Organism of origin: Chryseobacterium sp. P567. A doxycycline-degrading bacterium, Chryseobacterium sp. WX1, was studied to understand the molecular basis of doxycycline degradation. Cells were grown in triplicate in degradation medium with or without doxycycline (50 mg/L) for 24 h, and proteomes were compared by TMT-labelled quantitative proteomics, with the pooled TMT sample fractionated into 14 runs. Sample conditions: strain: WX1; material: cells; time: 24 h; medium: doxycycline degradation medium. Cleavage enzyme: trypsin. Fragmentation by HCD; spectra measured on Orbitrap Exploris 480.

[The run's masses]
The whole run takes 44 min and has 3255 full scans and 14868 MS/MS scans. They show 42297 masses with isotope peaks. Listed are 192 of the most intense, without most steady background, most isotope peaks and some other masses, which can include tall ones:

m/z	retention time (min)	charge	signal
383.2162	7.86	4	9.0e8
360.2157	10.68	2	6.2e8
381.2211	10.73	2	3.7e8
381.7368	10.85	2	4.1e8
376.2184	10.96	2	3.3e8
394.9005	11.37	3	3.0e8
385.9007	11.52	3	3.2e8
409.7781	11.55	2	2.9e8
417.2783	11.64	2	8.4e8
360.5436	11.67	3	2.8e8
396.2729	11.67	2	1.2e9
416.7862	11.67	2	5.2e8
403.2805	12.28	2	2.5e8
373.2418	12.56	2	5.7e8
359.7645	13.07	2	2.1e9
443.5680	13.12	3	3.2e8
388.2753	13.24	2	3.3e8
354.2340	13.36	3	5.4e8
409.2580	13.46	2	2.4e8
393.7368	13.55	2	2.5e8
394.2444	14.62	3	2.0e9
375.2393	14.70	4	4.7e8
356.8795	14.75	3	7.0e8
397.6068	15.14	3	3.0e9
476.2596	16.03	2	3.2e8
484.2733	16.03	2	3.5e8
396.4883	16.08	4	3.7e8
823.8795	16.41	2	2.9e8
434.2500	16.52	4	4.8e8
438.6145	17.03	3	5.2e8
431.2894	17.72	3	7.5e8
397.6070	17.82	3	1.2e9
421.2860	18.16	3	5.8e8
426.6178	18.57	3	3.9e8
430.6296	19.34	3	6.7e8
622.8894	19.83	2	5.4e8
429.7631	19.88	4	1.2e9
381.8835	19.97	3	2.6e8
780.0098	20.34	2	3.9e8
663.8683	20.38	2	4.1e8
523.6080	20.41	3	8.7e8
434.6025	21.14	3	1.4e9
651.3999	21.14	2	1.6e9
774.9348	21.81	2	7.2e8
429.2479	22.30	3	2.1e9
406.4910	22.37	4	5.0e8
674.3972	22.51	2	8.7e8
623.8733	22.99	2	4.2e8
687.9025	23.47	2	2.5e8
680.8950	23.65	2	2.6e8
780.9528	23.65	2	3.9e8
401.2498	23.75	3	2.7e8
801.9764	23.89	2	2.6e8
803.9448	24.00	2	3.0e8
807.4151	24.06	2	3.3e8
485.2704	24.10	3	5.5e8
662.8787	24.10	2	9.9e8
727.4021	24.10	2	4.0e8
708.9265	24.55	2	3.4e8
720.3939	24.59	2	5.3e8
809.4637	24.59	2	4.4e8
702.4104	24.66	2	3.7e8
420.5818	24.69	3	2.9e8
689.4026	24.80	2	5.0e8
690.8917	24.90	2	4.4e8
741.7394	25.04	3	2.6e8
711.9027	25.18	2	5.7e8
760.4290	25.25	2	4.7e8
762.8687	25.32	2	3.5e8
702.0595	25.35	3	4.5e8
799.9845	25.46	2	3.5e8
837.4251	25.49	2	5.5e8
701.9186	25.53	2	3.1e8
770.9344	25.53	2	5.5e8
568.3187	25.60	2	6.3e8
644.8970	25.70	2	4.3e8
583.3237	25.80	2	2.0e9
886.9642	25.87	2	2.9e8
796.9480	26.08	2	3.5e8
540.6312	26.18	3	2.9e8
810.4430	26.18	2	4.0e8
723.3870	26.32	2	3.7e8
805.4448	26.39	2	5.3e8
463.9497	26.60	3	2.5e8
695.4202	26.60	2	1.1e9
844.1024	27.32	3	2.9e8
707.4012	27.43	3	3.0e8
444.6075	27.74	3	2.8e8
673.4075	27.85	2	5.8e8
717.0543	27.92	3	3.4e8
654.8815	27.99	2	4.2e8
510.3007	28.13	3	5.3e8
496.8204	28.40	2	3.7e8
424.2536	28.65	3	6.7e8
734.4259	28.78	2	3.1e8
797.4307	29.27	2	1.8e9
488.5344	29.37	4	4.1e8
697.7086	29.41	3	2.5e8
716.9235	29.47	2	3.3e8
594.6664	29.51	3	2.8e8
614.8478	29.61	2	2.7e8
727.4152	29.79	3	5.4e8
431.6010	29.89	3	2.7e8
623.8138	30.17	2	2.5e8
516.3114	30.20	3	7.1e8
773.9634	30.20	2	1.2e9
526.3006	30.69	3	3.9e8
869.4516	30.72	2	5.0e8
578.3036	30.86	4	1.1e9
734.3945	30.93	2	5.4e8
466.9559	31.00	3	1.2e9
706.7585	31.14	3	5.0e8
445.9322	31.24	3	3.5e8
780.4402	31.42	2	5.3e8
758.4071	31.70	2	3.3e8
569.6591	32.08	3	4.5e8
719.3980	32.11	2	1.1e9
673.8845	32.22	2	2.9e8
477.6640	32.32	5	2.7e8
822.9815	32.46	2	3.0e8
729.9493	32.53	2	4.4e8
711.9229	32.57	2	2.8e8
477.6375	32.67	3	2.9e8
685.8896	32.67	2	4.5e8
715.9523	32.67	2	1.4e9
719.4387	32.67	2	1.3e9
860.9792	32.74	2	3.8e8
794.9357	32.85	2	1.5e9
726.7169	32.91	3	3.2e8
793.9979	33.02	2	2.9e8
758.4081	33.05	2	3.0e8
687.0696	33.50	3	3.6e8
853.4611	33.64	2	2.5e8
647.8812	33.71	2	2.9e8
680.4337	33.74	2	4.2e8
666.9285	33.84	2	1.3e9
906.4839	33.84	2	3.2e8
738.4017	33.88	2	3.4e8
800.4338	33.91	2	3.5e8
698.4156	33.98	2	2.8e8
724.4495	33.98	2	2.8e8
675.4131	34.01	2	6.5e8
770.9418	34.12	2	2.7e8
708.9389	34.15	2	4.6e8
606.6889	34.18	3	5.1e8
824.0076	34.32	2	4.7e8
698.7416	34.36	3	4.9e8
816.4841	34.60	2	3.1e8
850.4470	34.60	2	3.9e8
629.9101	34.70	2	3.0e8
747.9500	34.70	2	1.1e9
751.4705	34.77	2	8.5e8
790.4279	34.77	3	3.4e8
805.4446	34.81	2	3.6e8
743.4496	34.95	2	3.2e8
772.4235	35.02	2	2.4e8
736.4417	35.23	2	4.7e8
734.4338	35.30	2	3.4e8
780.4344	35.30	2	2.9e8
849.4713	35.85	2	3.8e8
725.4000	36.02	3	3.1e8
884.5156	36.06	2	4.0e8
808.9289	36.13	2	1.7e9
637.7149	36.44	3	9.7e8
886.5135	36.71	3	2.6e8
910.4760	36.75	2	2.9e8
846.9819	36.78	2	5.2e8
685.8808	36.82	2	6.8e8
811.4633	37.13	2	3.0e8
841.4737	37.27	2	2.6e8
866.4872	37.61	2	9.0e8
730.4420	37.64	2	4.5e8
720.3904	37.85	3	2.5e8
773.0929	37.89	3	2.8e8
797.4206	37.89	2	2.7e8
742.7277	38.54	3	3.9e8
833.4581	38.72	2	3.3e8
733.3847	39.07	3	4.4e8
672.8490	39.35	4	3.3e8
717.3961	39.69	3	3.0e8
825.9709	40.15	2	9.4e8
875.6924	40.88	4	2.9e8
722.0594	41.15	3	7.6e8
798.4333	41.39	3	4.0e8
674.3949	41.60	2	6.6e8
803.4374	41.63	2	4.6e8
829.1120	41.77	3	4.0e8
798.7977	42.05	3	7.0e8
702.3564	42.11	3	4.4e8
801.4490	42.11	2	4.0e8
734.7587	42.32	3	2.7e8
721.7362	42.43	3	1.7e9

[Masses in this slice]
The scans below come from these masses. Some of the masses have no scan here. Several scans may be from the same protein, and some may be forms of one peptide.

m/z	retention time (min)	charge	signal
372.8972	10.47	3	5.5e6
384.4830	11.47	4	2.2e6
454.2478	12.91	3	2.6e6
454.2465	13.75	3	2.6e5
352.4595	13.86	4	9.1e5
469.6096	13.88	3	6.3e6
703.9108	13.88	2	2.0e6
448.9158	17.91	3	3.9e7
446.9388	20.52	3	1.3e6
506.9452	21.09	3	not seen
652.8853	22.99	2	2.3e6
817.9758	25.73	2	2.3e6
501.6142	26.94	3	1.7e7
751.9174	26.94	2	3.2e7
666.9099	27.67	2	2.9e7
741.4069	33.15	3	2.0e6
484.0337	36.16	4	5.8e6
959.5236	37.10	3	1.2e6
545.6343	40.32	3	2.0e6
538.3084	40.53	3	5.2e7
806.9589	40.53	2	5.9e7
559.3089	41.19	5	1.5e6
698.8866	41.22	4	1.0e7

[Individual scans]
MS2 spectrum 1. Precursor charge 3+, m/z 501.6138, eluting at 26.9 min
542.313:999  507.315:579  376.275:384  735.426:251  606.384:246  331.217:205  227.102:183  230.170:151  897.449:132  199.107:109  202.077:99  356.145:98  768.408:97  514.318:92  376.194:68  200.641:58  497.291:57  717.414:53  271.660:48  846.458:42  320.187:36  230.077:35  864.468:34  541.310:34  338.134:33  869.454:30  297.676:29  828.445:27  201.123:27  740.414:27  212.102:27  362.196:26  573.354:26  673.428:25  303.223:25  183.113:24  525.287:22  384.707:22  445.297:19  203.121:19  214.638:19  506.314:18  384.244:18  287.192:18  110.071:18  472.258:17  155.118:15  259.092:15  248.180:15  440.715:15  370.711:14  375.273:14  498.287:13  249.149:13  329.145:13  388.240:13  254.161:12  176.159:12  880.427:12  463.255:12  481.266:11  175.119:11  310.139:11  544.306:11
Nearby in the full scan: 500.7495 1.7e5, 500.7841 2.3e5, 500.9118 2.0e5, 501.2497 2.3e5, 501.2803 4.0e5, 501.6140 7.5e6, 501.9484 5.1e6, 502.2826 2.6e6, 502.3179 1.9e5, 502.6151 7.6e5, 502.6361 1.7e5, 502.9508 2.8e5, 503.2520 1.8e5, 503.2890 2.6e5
Explained peaks: 376.275 y1+, 507.315 y2+, 254.161 y2++, 606.384 y3+, 735.426 y4+, 864.468 y5+, 481.266 y6++, 331.217 b1+, 542.313 b3+, 768.408 b5+, 897.449 b6+, 717.414 y4-H2O+, 846.458 y5-H2O+, 472.258 y6-H2O++, 525.287 b3-NH3+, 880.427 b6-NH3+, 303.223 a1+, 514.318 a3+, 740.414 a5+, 869.454 a6+, 199.107 PE-CO internal, 212.102 PN internal, 227.102 PE internal, 259.092 EE internal, 338.134 PEE-H2O internal, 356.145 PEE internal, 230.170 cleaved tag
What it could be:
1. [TMT6plex]-TPNPEEVMK[TMT6plex] (0.99)
Source protein: AAA family ATPase (EU348_14475, A0A411DPN1, Chryseobacterium indologenes)

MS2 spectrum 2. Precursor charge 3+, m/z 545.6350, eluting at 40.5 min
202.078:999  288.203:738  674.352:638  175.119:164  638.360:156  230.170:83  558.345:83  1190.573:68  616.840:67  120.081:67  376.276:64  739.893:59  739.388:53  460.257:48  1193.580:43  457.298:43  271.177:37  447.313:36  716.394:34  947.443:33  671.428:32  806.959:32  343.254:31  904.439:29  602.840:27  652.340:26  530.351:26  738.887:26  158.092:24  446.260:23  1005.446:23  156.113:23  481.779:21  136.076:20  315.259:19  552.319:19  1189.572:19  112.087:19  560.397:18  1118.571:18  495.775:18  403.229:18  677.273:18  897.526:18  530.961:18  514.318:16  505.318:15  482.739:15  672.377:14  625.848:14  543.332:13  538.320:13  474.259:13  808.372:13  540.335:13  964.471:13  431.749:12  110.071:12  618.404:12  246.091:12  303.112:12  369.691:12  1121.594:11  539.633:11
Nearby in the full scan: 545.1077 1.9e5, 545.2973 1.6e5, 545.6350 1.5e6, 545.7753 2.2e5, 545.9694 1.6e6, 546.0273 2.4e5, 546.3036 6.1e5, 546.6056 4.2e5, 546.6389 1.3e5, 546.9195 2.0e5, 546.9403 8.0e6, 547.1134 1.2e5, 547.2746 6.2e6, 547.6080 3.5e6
Explained peaks: 175.119 y1+, 288.203 y2+, 403.229 y3+, 716.394 y6+, 964.471 y8+, 482.739 y8++, 343.254 b1+, 457.298 b2+, 558.345 b3+, 671.428 b4+, 158.092 y1-NH3+, 271.177 y2-NH3+, 947.443 y8-NH3+, 540.335 b3-H2O+, 315.259 a1+, 530.351 a3+, 539.633 p-H2O+++, 677.273 PE[Cation:Na]AIED internal, 112.087 immonium R-NH3, 230.170 cleaved tag
What it could be:
1. [TMT6plex]-LNTIPEAIEDLR with a sodium ion in place of a proton (+21.982 Da); the site is not settled (0.90)
Source protein: 3,4-dihydroxy-2-butanone 4-phosphate synthase (ribB, A0A411DK72, Chryseobacterium indologenes)

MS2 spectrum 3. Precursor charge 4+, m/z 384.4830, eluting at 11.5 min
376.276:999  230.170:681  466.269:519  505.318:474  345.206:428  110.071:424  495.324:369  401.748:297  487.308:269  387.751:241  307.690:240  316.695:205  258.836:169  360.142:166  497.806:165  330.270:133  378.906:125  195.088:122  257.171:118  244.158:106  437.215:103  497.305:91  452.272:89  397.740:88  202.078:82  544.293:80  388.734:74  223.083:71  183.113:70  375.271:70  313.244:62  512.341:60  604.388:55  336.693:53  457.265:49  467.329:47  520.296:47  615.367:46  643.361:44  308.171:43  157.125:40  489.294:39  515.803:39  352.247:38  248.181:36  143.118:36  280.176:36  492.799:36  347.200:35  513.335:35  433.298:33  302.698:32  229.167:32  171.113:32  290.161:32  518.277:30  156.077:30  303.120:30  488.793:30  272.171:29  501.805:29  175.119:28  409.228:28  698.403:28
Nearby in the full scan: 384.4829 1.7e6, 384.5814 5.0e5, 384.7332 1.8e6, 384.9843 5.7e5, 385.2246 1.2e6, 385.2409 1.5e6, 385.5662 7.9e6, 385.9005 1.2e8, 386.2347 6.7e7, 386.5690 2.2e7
Explained peaks: 376.276 y1+, 505.318 y2+, 604.388 y3+, 302.698 y3++, 452.272 y6++, 495.324 b2+, 316.695 b3++, 345.206 b4++, 401.748 b5++, 466.269 b6++, 515.803 b7++, 487.308 y2-H2O+, 244.158 y2-H2O++, 307.690 b3-H2O++, 336.693 b4-NH3++, 457.265 b6-H2O++, 330.270 a1+, 467.329 a2+, 143.118 GI-CO internal, 171.113 GI internal, 195.088 HG internal, 308.171 HGI internal, 437.215 HGIE internal, 110.071 immonium H, 230.170 cleaved tag
What it could be:
1. K[TMT6plex]HHGIEVEK[TMT6plex] (0.55)
2. [TMT6plex]-KHHGIEVEK[TMT6plex] (0.40)
These differ only in where the modification sits.
Source protein: ATP-dependent Clp protease ATP-binding subunit (EU348_11715, A0A411DN71, Chryseobacterium indologenes)

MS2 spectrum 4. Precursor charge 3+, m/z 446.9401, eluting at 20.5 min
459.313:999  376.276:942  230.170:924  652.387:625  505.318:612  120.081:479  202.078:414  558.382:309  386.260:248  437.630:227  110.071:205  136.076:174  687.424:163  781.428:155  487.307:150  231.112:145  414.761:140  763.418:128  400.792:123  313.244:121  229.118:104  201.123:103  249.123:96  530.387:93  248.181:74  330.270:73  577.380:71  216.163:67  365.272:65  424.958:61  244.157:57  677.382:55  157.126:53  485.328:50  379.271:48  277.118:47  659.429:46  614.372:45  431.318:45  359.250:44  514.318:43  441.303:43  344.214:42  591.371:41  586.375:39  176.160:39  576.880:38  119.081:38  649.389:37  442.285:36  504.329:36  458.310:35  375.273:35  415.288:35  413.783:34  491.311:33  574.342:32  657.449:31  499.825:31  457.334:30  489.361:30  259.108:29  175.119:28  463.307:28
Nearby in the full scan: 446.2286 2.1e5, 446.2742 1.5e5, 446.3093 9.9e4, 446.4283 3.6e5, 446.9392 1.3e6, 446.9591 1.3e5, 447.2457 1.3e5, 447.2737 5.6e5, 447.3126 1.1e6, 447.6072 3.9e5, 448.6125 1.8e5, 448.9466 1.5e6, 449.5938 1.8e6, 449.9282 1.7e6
Explained peaks: 376.276 y1+, 505.318 y2+, 652.387 y3+, 781.428 y4+, 201.123 b2+, 558.382 b3+, 687.424 b4+, 344.214 b4++, 359.250 y1-NH3+, 487.307 y2-H2O+, 244.157 y2-H2O++, 763.418 y4-H2O+, 530.387 a3+, 659.429 a4+, 249.123 EF-CO internal, 259.108 EF-H2O internal, 277.118 EF internal, 120.081 immonium F, 230.170 cleaved tag
What it could be:
1. SLK[TMT6plex]EFEK[TMT6plex] (0.98)
Source protein: HTH araC/xylS-type domain-containing protein (AOB46_02960, A0A0N0IYB8, Chryseobacterium indologenes)

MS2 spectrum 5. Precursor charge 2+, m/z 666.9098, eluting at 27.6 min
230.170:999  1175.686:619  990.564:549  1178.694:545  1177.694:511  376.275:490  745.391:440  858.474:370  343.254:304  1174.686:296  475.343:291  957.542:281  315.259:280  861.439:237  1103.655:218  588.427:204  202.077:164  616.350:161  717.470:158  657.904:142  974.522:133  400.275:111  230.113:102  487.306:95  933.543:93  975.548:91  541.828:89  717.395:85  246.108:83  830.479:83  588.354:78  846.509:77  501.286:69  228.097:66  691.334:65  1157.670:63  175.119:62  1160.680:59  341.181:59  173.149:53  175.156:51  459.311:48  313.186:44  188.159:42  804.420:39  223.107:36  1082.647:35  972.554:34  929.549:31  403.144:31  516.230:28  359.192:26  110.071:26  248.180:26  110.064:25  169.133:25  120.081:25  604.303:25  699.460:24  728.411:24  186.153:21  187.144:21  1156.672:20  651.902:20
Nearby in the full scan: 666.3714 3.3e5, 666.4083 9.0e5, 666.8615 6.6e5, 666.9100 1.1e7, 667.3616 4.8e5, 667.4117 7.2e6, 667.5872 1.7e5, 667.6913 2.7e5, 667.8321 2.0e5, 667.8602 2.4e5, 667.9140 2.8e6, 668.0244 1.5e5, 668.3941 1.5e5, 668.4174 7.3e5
Explained peaks: 376.275 y1+, 475.343 y2+, 588.427 y3+, 717.470 y4+, 846.509 y5+, 933.543 y6+, 990.564 y7+, 343.254 b1+, 400.275 b2+, 487.306 b3+, 616.350 b4+, 745.391 b5+, 858.474 b6+, 957.542 b7+, 699.460 y4-H2O+, 972.554 y7-H2O+, 315.259 a1+, 459.311 a3+, 588.354 a4+, 717.395 a5+, 830.479 a6+, 929.549 a7+, 657.904 p-H2O++, 403.144 GSEE internal, 230.170 cleaved tag
What it could be:
1. [TMT6plex]-IGSEEIVK[TMT6plex] (0.99)
Source protein: ATP-dependent Clp protease ATP-binding subunit (EU348_11715, A0A411DN71, Chryseobacterium indologenes)

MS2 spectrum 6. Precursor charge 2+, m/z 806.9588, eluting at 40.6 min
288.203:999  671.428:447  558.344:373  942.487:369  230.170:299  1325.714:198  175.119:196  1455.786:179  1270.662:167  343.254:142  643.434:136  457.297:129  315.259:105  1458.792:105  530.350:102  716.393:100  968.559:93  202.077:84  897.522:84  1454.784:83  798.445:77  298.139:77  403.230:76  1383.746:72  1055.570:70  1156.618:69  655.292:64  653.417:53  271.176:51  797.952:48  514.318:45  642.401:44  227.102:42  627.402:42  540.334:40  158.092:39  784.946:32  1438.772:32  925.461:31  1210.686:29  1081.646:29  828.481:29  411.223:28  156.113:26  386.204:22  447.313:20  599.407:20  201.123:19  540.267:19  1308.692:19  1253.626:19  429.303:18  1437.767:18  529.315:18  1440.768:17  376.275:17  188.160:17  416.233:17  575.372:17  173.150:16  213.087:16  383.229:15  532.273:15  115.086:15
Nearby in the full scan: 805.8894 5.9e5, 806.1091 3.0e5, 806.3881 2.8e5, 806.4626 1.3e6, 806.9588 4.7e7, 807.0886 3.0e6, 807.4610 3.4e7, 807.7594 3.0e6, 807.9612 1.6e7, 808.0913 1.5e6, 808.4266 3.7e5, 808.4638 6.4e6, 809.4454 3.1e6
Against scan 2, this peptide measures about 21.98 Da lighter. Recurring here: scan 2's b1+, b2+, b3+, b4+, y1+, y2+, y3+ and y6+. Moved by the same mass: scan 2's y8+ to 942.487.
Explained peaks: 175.119 y1+, 288.203 y2+, 403.230 y3+, 532.273 y4+, 716.393 y6+, 942.487 y8+, 1055.570 y9+, 1156.618 y10+, 1270.662 y11+, 343.254 b1+, 457.297 b2+, 558.344 b3+, 671.428 b4+, 897.522 b6+, 968.559 b7+, 1081.646 b8+, 1210.686 b9+, 1325.714 b10+, 158.092 y1-NH3+, 271.176 y2-NH3+, 386.204 y3-NH3+, 925.461 y8-NH3+, 1253.626 y11-NH3+, 540.334 b3-H2O+, 653.417 b4-H2O+, 1308.692 b10-NH3+, 315.259 a1+, 429.303 a2+, 530.350 a3+, 643.434 a4+, 797.952 p-H2O++, 798.445 p-NH3++, 227.102 PE internal, 298.139 PEA internal, 411.223 IPEA internal, 540.267 PEAIE internal, 655.292 PEAIED internal, 230.170 cleaved tag
What it could be:
1. [TMT6plex]-LNTIPEAIEDLR (0.99)
Source protein: 3,4-dihydroxy-2-butanone 4-phosphate synthase (ribB, A0A411DK72, Chryseobacterium indologenes)

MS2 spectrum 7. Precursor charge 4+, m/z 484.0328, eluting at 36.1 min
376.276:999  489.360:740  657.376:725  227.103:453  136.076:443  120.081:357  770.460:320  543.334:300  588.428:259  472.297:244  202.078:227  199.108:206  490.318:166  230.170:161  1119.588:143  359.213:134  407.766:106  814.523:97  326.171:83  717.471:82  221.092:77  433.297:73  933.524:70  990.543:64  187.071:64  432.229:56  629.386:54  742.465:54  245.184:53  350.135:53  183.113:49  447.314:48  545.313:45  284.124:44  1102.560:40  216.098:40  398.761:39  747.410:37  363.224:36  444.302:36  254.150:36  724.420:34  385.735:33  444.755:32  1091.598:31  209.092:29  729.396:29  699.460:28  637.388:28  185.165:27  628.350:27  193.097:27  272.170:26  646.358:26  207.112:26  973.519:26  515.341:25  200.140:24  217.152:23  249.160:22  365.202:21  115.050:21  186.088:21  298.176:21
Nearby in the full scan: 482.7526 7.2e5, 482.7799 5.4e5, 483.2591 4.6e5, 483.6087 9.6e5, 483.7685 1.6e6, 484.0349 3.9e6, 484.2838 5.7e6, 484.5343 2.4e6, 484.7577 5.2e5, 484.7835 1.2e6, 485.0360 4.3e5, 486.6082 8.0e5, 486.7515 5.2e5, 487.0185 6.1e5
Explained peaks: 376.276 y1+, 489.360 y2+, 245.184 y2++, 588.428 y3+, 717.471 y4+, 814.523 y5+, 407.766 y5++, 359.213 b1+, 472.297 b2+, 543.334 b3+, 657.376 b4+, 770.460 b5+, 933.524 b6+, 990.543 b7+, 1119.588 b8+, 699.460 y4-H2O+, 398.761 y5-H2O++, 973.519 b7-NH3+, 1102.560 b8-NH3+, 444.302 a2+, 515.341 a3+, 629.386 a4+, 742.465 a5+, 1091.598 a8+, 186.088 AN internal, 187.071 GE internal, 193.097 YG-CO internal, 199.108 EP-CO internal, 209.092 EP-H2O internal, 221.092 YG internal, 227.103 EP internal, 284.124 GEP internal, 326.171 PEV internal, 350.135 YGE internal, 136.076 immonium Y, 230.170 cleaved tag
What it could be:
1. [TMT6plex]-ELANIYGEPEVLK[TMT6plex] (0.99)
Source protein: Ribonucleoside-diphosphate reductase subunit alpha (EU348_05175, A0A411DJS0, Chryseobacterium indologenes)

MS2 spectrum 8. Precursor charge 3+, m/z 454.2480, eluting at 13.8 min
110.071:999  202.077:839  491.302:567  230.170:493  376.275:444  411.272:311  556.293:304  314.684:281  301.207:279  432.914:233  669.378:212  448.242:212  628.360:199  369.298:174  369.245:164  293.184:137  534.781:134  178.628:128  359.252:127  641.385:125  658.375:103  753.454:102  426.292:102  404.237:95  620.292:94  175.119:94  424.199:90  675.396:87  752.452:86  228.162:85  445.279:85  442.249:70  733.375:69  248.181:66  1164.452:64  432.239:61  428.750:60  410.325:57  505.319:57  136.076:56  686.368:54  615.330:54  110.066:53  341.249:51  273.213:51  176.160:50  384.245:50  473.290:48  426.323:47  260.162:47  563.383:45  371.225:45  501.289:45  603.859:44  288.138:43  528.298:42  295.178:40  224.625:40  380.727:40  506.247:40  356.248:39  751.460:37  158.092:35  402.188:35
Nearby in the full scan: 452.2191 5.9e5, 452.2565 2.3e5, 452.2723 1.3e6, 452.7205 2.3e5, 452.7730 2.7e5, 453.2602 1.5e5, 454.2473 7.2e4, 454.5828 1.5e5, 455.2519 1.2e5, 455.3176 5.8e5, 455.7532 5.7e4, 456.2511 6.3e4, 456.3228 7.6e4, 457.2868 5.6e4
Explained peaks: 376.275 y1+, 491.302 y2+, 628.360 y3+, 314.684 y3++, 371.225 y4++, 506.247 b2+, 620.292 b3+, 733.375 b4+, 359.252 y1-NH3+, 473.290 y2-H2O+, 442.249 b2-CH4SO+, 556.293 b3-CH4SO+, 669.378 b4-CH4SO+, 432.914 p-CH4SO+++, 448.242 p-H2O+++, 110.071 immonium H, 230.170 cleaved tag
What it could be:
1. [TMT6plex]-M[Oxidation]ENLHDK[TMT6plex] (0.95)
Source protein: Pyridoxine/pyridoxamine 5'-phosphate oxidase (pdxH, A0AAD0YTX4, Chryseobacterium indologenes)

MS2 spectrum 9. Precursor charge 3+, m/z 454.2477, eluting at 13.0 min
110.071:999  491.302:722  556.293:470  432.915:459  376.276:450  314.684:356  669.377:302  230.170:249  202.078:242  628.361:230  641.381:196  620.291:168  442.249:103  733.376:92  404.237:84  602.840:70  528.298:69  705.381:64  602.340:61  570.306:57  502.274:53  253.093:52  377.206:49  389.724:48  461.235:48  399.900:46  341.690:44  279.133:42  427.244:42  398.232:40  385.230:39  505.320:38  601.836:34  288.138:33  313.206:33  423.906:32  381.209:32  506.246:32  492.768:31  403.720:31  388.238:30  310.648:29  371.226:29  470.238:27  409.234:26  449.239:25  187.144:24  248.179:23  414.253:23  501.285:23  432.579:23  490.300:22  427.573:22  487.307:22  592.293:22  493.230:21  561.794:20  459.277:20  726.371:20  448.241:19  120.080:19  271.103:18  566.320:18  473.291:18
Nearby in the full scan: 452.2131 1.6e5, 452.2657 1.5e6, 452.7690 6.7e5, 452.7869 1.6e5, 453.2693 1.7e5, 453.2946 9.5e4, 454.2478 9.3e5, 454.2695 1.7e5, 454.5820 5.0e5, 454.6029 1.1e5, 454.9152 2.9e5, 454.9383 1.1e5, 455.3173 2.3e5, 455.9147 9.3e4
The same precursor as scan 8. The peaks in common include that scan's b2+, b3+, b4+, y1+, y2+, y3+, y3++ and y4++.
Explained peaks: 376.276 y1+, 491.302 y2+, 628.361 y3+, 314.684 y3++, 371.226 y4++, 492.768 y6++, 377.206 b1+, 506.246 b2+, 620.291 b3+, 733.376 b4+, 493.230 b6++, 473.291 y2-H2O+, 442.249 b2-CH4SO+, 556.293 b3-CH4SO+, 669.377 b4-CH4SO+, 592.293 a3+, 705.381 a4+, 432.915 p-CH4SO+++, 448.241 p-H2O+++, 253.093 HD internal, 110.071 immonium H, 230.170 cleaved tag
What it could be:
1. [TMT6plex]-M[Oxidation]ENLHDK[TMT6plex] (0.99)
Source protein: Pyridoxine/pyridoxamine 5'-phosphate oxidase (pdxH, A0AAD0YTX4, Chryseobacterium indologenes)

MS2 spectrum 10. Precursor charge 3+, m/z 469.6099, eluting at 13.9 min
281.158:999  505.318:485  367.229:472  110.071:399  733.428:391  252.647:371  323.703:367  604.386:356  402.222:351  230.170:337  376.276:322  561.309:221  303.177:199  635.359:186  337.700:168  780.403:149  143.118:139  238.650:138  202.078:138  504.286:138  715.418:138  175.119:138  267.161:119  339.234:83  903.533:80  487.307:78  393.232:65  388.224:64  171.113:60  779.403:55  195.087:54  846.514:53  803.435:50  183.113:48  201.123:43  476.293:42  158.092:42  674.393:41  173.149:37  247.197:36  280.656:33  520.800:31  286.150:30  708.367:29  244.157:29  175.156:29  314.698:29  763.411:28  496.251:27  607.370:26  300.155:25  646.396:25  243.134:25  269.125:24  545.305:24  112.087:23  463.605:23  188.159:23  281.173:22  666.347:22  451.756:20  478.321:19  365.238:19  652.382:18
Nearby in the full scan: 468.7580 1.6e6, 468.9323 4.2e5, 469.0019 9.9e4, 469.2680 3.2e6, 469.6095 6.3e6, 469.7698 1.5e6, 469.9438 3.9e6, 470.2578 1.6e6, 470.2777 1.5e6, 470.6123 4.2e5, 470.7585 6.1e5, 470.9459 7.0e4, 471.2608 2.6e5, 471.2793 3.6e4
Explained peaks: 376.276 y1+, 505.318 y2+, 604.386 y3+, 733.428 y4+, 846.514 y5+, 903.533 y6+, 520.800 y7++, 367.229 b1+, 504.286 b2+, 252.647 b2++, 561.309 b3+, 281.158 b3++, 674.393 b4+, 337.700 b4++, 803.435 b5+, 402.222 b5++, 451.756 b6++, 487.307 y2-H2O+, 244.157 y2-H2O++, 715.418 y4-H2O+, 339.234 a1+, 476.293 a2+, 646.396 a4+, 463.605 p-H2O+++, 143.118 GI-CO internal, 171.113 GI internal, 195.087 HG internal, 243.134 IE internal, 300.155 GIE internal, 110.071 immonium H, 230.170 cleaved tag
What it could be:
1. [TMT6plex]-HHGIEVEK[TMT6plex] (0.99)
Source protein: ATP-dependent Clp protease ATP-binding subunit (EU348_11715, A0A411DN71, Chryseobacterium indologenes)

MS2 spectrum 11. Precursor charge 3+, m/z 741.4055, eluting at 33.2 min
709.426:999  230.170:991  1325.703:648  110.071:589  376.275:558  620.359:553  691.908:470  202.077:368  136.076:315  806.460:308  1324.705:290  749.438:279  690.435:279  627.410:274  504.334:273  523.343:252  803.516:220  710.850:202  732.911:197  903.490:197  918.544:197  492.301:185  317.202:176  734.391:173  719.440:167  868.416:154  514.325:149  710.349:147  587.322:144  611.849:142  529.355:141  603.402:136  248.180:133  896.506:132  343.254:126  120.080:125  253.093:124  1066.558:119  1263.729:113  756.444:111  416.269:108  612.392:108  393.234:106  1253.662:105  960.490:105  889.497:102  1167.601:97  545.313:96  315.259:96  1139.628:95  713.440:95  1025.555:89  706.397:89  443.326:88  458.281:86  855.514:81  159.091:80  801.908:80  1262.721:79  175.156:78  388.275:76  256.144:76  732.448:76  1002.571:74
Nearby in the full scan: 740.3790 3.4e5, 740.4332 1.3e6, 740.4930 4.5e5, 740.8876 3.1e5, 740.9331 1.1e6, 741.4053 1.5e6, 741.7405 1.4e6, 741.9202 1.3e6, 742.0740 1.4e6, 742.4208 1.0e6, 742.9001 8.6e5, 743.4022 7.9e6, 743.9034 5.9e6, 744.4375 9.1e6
Explained peaks: 376.275 y1+, 504.334 y2+, 603.402 y3+, 690.435 y4+, 803.516 y5+, 918.544 y6+, 393.234 b1+, 492.301 b2+, 620.359 b3+, 903.490 b5+, 1066.558 b6+, 1167.601 b7+, 710.349 b9++, 1139.628 y8-NH3+, 110.071 immonium H, 136.076 immonium Y, 159.091 immonium W, 230.170 cleaved tag, 710.850 b9++ iso1
What it could be:
1. [TMT6plex]-YVQPWYTHDLSVQK[TMT6plex] (0.99)
Source protein: TonB-dependent receptor (EU348_12575, A0A411DNN0, Chryseobacterium indologenes)

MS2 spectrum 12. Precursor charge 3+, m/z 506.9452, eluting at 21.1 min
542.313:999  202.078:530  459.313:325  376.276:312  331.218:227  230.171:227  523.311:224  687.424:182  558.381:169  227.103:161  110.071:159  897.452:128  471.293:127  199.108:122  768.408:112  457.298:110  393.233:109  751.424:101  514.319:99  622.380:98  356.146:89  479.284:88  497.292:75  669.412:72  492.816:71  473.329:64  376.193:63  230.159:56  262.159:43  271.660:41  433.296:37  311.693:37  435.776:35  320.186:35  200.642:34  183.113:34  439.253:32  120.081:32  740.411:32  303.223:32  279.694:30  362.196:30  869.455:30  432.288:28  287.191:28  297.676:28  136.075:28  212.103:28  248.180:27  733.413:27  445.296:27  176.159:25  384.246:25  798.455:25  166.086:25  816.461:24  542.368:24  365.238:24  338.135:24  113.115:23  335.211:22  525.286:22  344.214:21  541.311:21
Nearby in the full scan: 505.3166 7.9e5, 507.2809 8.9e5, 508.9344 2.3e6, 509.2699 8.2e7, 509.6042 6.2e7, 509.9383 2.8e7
Against scan 1, this peptide measures about 15.99 Da heavier. Shared peaks include that scan's b1+, b3+, b5+, b6+ and y1+. Shifted by that mass, divided by the ion's charge: scan 1's y2+ to 523.311, y2++ to 262.159, y3+ to 622.380, y4+ to 751.424.
Explained peaks: 376.276 y1+, 523.311 y2+, 262.159 y2++, 622.380 y3+, 311.693 y3++, 751.424 y4+, 331.218 b1+, 542.313 b3+, 768.408 b5+, 897.452 b6+, 459.313 y2-CH4SO+, 230.159 y2-CH4SO++, 558.381 y3-CH4SO+, 279.694 y3-CH4SO++, 687.424 y4-CH4SO+, 733.413 y4-H2O+, 816.461 y5-CH4SO+, 525.286 b3-NH3+, 303.223 a1+, 514.319 a3+, 740.411 a5+, 869.455 a6+, 199.108 PE-CO internal, 212.103 PN internal, 227.103 PE internal, 338.135 PEE-H2O internal, 356.146 PEE internal, 230.171 cleaved tag
What it could be:
1. [TMT6plex]-TPNPEEVM[Oxidation]K[TMT6plex] (0.99)
Source protein: AAA family ATPase (EU348_14475, A0A411DPN1, Chryseobacterium indologenes)

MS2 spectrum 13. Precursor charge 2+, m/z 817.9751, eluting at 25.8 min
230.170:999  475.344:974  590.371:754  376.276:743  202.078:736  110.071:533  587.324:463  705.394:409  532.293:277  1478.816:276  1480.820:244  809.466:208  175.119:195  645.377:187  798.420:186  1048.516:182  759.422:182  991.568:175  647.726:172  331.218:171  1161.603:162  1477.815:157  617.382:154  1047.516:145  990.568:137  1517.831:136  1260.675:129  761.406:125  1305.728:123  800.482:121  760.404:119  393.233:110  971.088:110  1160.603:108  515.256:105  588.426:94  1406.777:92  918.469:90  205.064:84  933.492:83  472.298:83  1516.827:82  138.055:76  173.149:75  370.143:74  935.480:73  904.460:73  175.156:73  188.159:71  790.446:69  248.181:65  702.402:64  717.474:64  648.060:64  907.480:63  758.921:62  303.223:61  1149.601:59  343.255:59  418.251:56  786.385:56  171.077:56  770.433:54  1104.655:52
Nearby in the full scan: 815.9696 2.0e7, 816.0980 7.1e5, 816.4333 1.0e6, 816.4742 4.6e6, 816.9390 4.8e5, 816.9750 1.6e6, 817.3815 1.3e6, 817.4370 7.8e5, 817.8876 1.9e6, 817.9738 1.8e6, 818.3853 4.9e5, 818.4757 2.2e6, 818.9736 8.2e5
Relative to scan 5, this peptide measures about 302.13 Da heavier. Shared peaks include that scan's y1+, y2+, y3+, y4+ and y7+. Shifted by that mass: that scan's b1+ to 645.377 (b4+ here), b2+ to 702.402 (b5+ here), b4+ to 918.469 (b7+ here), b5+ to 1047.516 (b8+ here), b6+ to 1160.603 (b9+ here).
Explained peaks: 376.276 y1+, 475.344 y2+, 588.426 y3+, 717.474 y4+, 990.568 y7+, 331.218 b1+, 418.251 b2+, 532.293 b3+, 645.377 b4+, 702.402 b5+, 918.469 b7+, 1047.516 b8+, 1160.603 b9+, 303.223 a1+, 617.382 a4+, 809.466 p-NH3++, 230.170 cleaved tag, 1048.516 b8+ iso1
What it could be:
1. [TMT6plex]-TSNIGSEEIVK[TMT6plex] (0.99)
Source protein: ATP-dependent Clp protease ATP-binding subunit (EU348_11715, A0A411DN71, Chryseobacterium indologenes)

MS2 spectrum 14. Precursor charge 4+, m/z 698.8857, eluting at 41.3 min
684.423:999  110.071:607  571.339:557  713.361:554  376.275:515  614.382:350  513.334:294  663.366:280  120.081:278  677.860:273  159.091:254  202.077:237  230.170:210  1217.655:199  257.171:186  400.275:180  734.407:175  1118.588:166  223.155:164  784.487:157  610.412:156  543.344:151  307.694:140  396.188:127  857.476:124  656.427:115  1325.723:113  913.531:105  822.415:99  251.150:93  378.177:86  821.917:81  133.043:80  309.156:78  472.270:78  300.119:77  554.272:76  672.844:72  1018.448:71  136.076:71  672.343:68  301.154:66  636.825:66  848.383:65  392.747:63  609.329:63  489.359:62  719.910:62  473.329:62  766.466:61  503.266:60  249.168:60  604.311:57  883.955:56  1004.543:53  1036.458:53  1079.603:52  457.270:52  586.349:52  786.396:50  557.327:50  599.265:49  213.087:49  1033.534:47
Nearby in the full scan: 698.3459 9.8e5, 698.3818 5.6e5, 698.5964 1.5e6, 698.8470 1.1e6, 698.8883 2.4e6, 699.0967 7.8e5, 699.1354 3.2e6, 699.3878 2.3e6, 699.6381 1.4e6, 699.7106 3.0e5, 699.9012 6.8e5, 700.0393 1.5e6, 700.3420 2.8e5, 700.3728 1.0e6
Explained peaks: 376.275 y1+, 513.334 y2+, 257.171 y2++, 614.382 y3+, 307.694 y3++, 784.487 y5+, 392.747 y5++, 913.531 y6+, 457.270 y6++, 557.327 y8++, 1325.723 y10+, 663.366 y10++, 719.910 y11++, 400.275 b2+, 610.412 b4+, 857.476 b6+, 1004.543 b7+, 1118.588 b8+, 1217.655 b9+, 677.860 b10++, 734.407 b11++, 883.955 b14++, 1033.534 b17++, 213.087 PD internal, 223.155 HI-CO internal, 251.150 HI internal, 300.119 PDS internal, 599.265 PDSIEG internal, 110.071 immonium H, 120.081 immonium F, 133.043 immonium C(cam), 230.170 cleaved tag
What it could be:
1. [TMT6plex]-GLPISC[Carbamidomethyl]FNVHIPDSIEGITHK[TMT6plex] (0.99)
Source protein: Ribonucleoside-diphosphate reductase subunit alpha (EU348_05175, A0A411DJS0, Chryseobacterium indologenes)

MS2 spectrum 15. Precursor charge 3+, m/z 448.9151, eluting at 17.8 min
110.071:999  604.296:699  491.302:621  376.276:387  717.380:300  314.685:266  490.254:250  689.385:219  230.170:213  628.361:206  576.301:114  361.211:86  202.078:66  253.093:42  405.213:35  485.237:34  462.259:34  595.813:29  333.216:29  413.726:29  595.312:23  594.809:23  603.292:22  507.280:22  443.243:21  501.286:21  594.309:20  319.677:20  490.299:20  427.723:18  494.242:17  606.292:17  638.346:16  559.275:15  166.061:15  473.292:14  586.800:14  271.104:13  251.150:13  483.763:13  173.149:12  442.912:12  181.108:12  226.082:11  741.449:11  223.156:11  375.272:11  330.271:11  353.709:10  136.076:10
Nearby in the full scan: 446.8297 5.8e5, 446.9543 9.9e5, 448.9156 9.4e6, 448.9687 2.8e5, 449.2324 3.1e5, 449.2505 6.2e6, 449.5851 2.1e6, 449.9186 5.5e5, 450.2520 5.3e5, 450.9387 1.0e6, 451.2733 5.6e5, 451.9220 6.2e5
Relative to scan 9, the neutral mass is about 16.00 Da lighter. Recurring here: that scan's y1+, y2+, y3+ and y3++. Moved by the same mass, divided by the ion's charge: scan 9's b1+ to 361.211, b2+ to 490.254, b3+ to 604.296, b4+ to 717.380, b6++ to 485.237.
Explained peaks: 376.276 y1+, 491.302 y2+, 628.361 y3+, 314.685 y3++, 741.449 y4+, 361.211 b1+, 490.254 b2+, 604.296 b3+, 717.380 b4+, 427.723 b5++, 485.237 b6++, 473.292 y2-H2O+, 483.763 y6-H2O++, 333.216 a1+, 462.259 a2+, 576.301 a3+, 689.385 a4+, 442.912 p-H2O+++, 443.243 p-NH3+++, 223.156 LH-CO internal, 251.150 LH internal, 253.093 HD internal, 110.071 immonium H, 230.170 cleaved tag
What it could be:
1. [TMT6plex]-MENLHDK[TMT6plex] (0.99)
Source protein: Pyridoxine/pyridoxamine 5'-phosphate oxidase (pdxH, A0AAD0YTX4, Chryseobacterium indologenes)

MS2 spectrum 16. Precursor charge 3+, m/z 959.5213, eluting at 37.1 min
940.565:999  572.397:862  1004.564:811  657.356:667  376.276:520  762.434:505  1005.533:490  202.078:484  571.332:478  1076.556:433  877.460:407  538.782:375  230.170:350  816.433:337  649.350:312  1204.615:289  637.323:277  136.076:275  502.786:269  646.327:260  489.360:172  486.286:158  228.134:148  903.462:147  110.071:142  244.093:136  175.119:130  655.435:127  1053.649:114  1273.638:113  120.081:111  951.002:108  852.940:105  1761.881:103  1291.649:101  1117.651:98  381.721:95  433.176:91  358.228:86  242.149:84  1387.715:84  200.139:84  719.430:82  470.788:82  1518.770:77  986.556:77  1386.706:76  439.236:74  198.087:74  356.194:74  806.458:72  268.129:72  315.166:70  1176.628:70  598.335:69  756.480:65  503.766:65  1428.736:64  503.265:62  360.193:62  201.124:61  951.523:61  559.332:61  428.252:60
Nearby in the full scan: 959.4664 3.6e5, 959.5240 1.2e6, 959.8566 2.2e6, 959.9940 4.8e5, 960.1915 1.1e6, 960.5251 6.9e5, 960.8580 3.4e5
Explained peaks: 376.276 y1+, 572.397 y3+, 719.430 y4+, 1004.564 y7+, 502.786 y7++, 1117.651 y8+, 559.332 y8++, 358.228 b1+, 486.286 b2+, 649.350 b3+, 762.434 b4+, 877.460 b5+, 1076.556 b7+, 1204.615 b8+, 1291.649 b9+, 1518.770 b11+, 655.435 y4-CH4SO+, 756.480 y5-CH4SO+, 940.565 y7-CH4SO+, 986.556 y7-H2O+, 470.788 y7-CH4SO++, 1053.649 y8-CH4SO+, 1273.638 b9-H2O+, 1387.715 b10-NH3+, 1176.628 a8+, 200.139 LN-CO internal, 201.124 SL internal, 228.134 LN internal, 242.149 LQ internal, 244.093 DQ internal, 315.166 SLN internal, 356.194 NLQ internal, 428.252 SLNL internal, 433.176 PSTM[Oxidation] internal, 136.076 immonium Y, 230.170 cleaved tag
What it could be:
1. [TMT6plex]-QQYIDQAQSLNLQIPSTM[Oxidation]PVK[TMT6plex] (0.99)
Source protein: Ribonucleoside-diphosphate reductase subunit alpha (EU348_05175, A0A411DJS0, Chryseobacterium indologenes)

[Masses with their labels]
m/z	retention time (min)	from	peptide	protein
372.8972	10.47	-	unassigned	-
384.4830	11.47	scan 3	K[TMT6plex]HHGIEVEK[TMT6plex] (site uncertain)	ATP-dependent Clp protease ATP-binding subunit (A0A411DN71)
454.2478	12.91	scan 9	[TMT6plex]-M[Oxidation]ENLHDK[TMT6plex]	pdxH
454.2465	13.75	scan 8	[TMT6plex]-M[Oxidation]ENLHDK[TMT6plex]	pdxH
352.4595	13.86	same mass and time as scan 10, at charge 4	[TMT6plex]-HHGIEVEK[TMT6plex]	ATP-dependent Clp protease ATP-binding subunit (A0A411DN71)
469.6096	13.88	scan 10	[TMT6plex]-HHGIEVEK[TMT6plex]	ATP-dependent Clp protease ATP-binding subunit (A0A411DN71)
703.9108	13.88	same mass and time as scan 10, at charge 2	[TMT6plex]-HHGIEVEK[TMT6plex]	ATP-dependent Clp protease ATP-binding subunit (A0A411DN71)
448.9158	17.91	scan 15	[TMT6plex]-MENLHDK[TMT6plex]	pdxH
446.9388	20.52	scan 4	SLK[TMT6plex]EFEK[TMT6plex]	HTH araC/xylS-type domain-containing protein (A0A0N0IYB8)
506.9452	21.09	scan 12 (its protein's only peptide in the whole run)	[TMT6plex]-TPNPEEVM[Oxidation]K[TMT6plex]	AAA family ATPase (A0A411DPN1) (rests on one peptide)
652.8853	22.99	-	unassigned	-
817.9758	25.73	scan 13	[TMT6plex]-TSNIGSEEIVK[TMT6plex]	ATP-dependent Clp protease ATP-binding subunit (A0A411DN71)
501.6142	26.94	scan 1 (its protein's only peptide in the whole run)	[TMT6plex]-TPNPEEVMK[TMT6plex]	AAA family ATPase (A0A411DPN1) (rests on one peptide)
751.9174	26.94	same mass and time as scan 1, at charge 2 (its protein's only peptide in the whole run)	[TMT6plex]-TPNPEEVMK[TMT6plex]	AAA family ATPase (A0A411DPN1) (rests on one peptide)
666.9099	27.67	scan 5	[TMT6plex]-IGSEEIVK[TMT6plex]	ATP-dependent Clp protease ATP-binding subunit (A0A411DN71)
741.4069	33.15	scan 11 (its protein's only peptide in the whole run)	[TMT6plex]-YVQPWYTHDLSVQK[TMT6plex]	TonB-dependent receptor (A0A411DNN0) (rests on one peptide)
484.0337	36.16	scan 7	[TMT6plex]-ELANIYGEPEVLK[TMT6plex]	Ribonucleoside-diphosphate reductase subunit alpha (A0A411DJS0)
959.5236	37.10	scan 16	[TMT6plex]-QQYIDQAQSLNLQIPSTM[Oxidation]PVK[TMT6plex]	Ribonucleoside-diphosphate reductase subunit alpha (A0A411DJS0)
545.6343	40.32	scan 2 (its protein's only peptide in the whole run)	[TMT6plex]-LNTIPEAIEDLR plus a sodium ion in place of a proton (+21.982 Da), site not determined	ribB (rests on one peptide)
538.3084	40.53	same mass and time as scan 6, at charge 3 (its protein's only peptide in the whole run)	[TMT6plex]-LNTIPEAIEDLR	ribB (rests on one peptide)
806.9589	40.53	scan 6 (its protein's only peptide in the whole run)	[TMT6plex]-LNTIPEAIEDLR	ribB (rests on one peptide)
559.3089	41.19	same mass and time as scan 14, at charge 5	[TMT6plex]-GLPISC[Carbamidomethyl]FNVHIPDSIEGITHK[TMT6plex]	Ribonucleoside-diphosphate reductase subunit alpha (A0A411DJS0)
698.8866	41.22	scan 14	[TMT6plex]-GLPISC[Carbamidomethyl]FNVHIPDSIEGITHK[TMT6plex]	Ribonucleoside-diphosphate reductase subunit alpha (A0A411DJS0)

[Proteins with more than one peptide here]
- Scans 3, 5, 10 and 13: 4 peptides of ATP-dependent Clp protease ATP-binding subunit (EU348_11715, A0A411DN71, Chryseobacterium indologenes). These scans cover residues 368-376 and 688-698 of its 832 residues.
- Scans 7, 14 and 16: 3 peptides of Ribonucleoside-diphosphate reductase subunit alpha (EU348_05175, A0A411DJS0, Chryseobacterium indologenes). These scans cover residues 78-98, 368-380 and 491-511 of its 552 residues.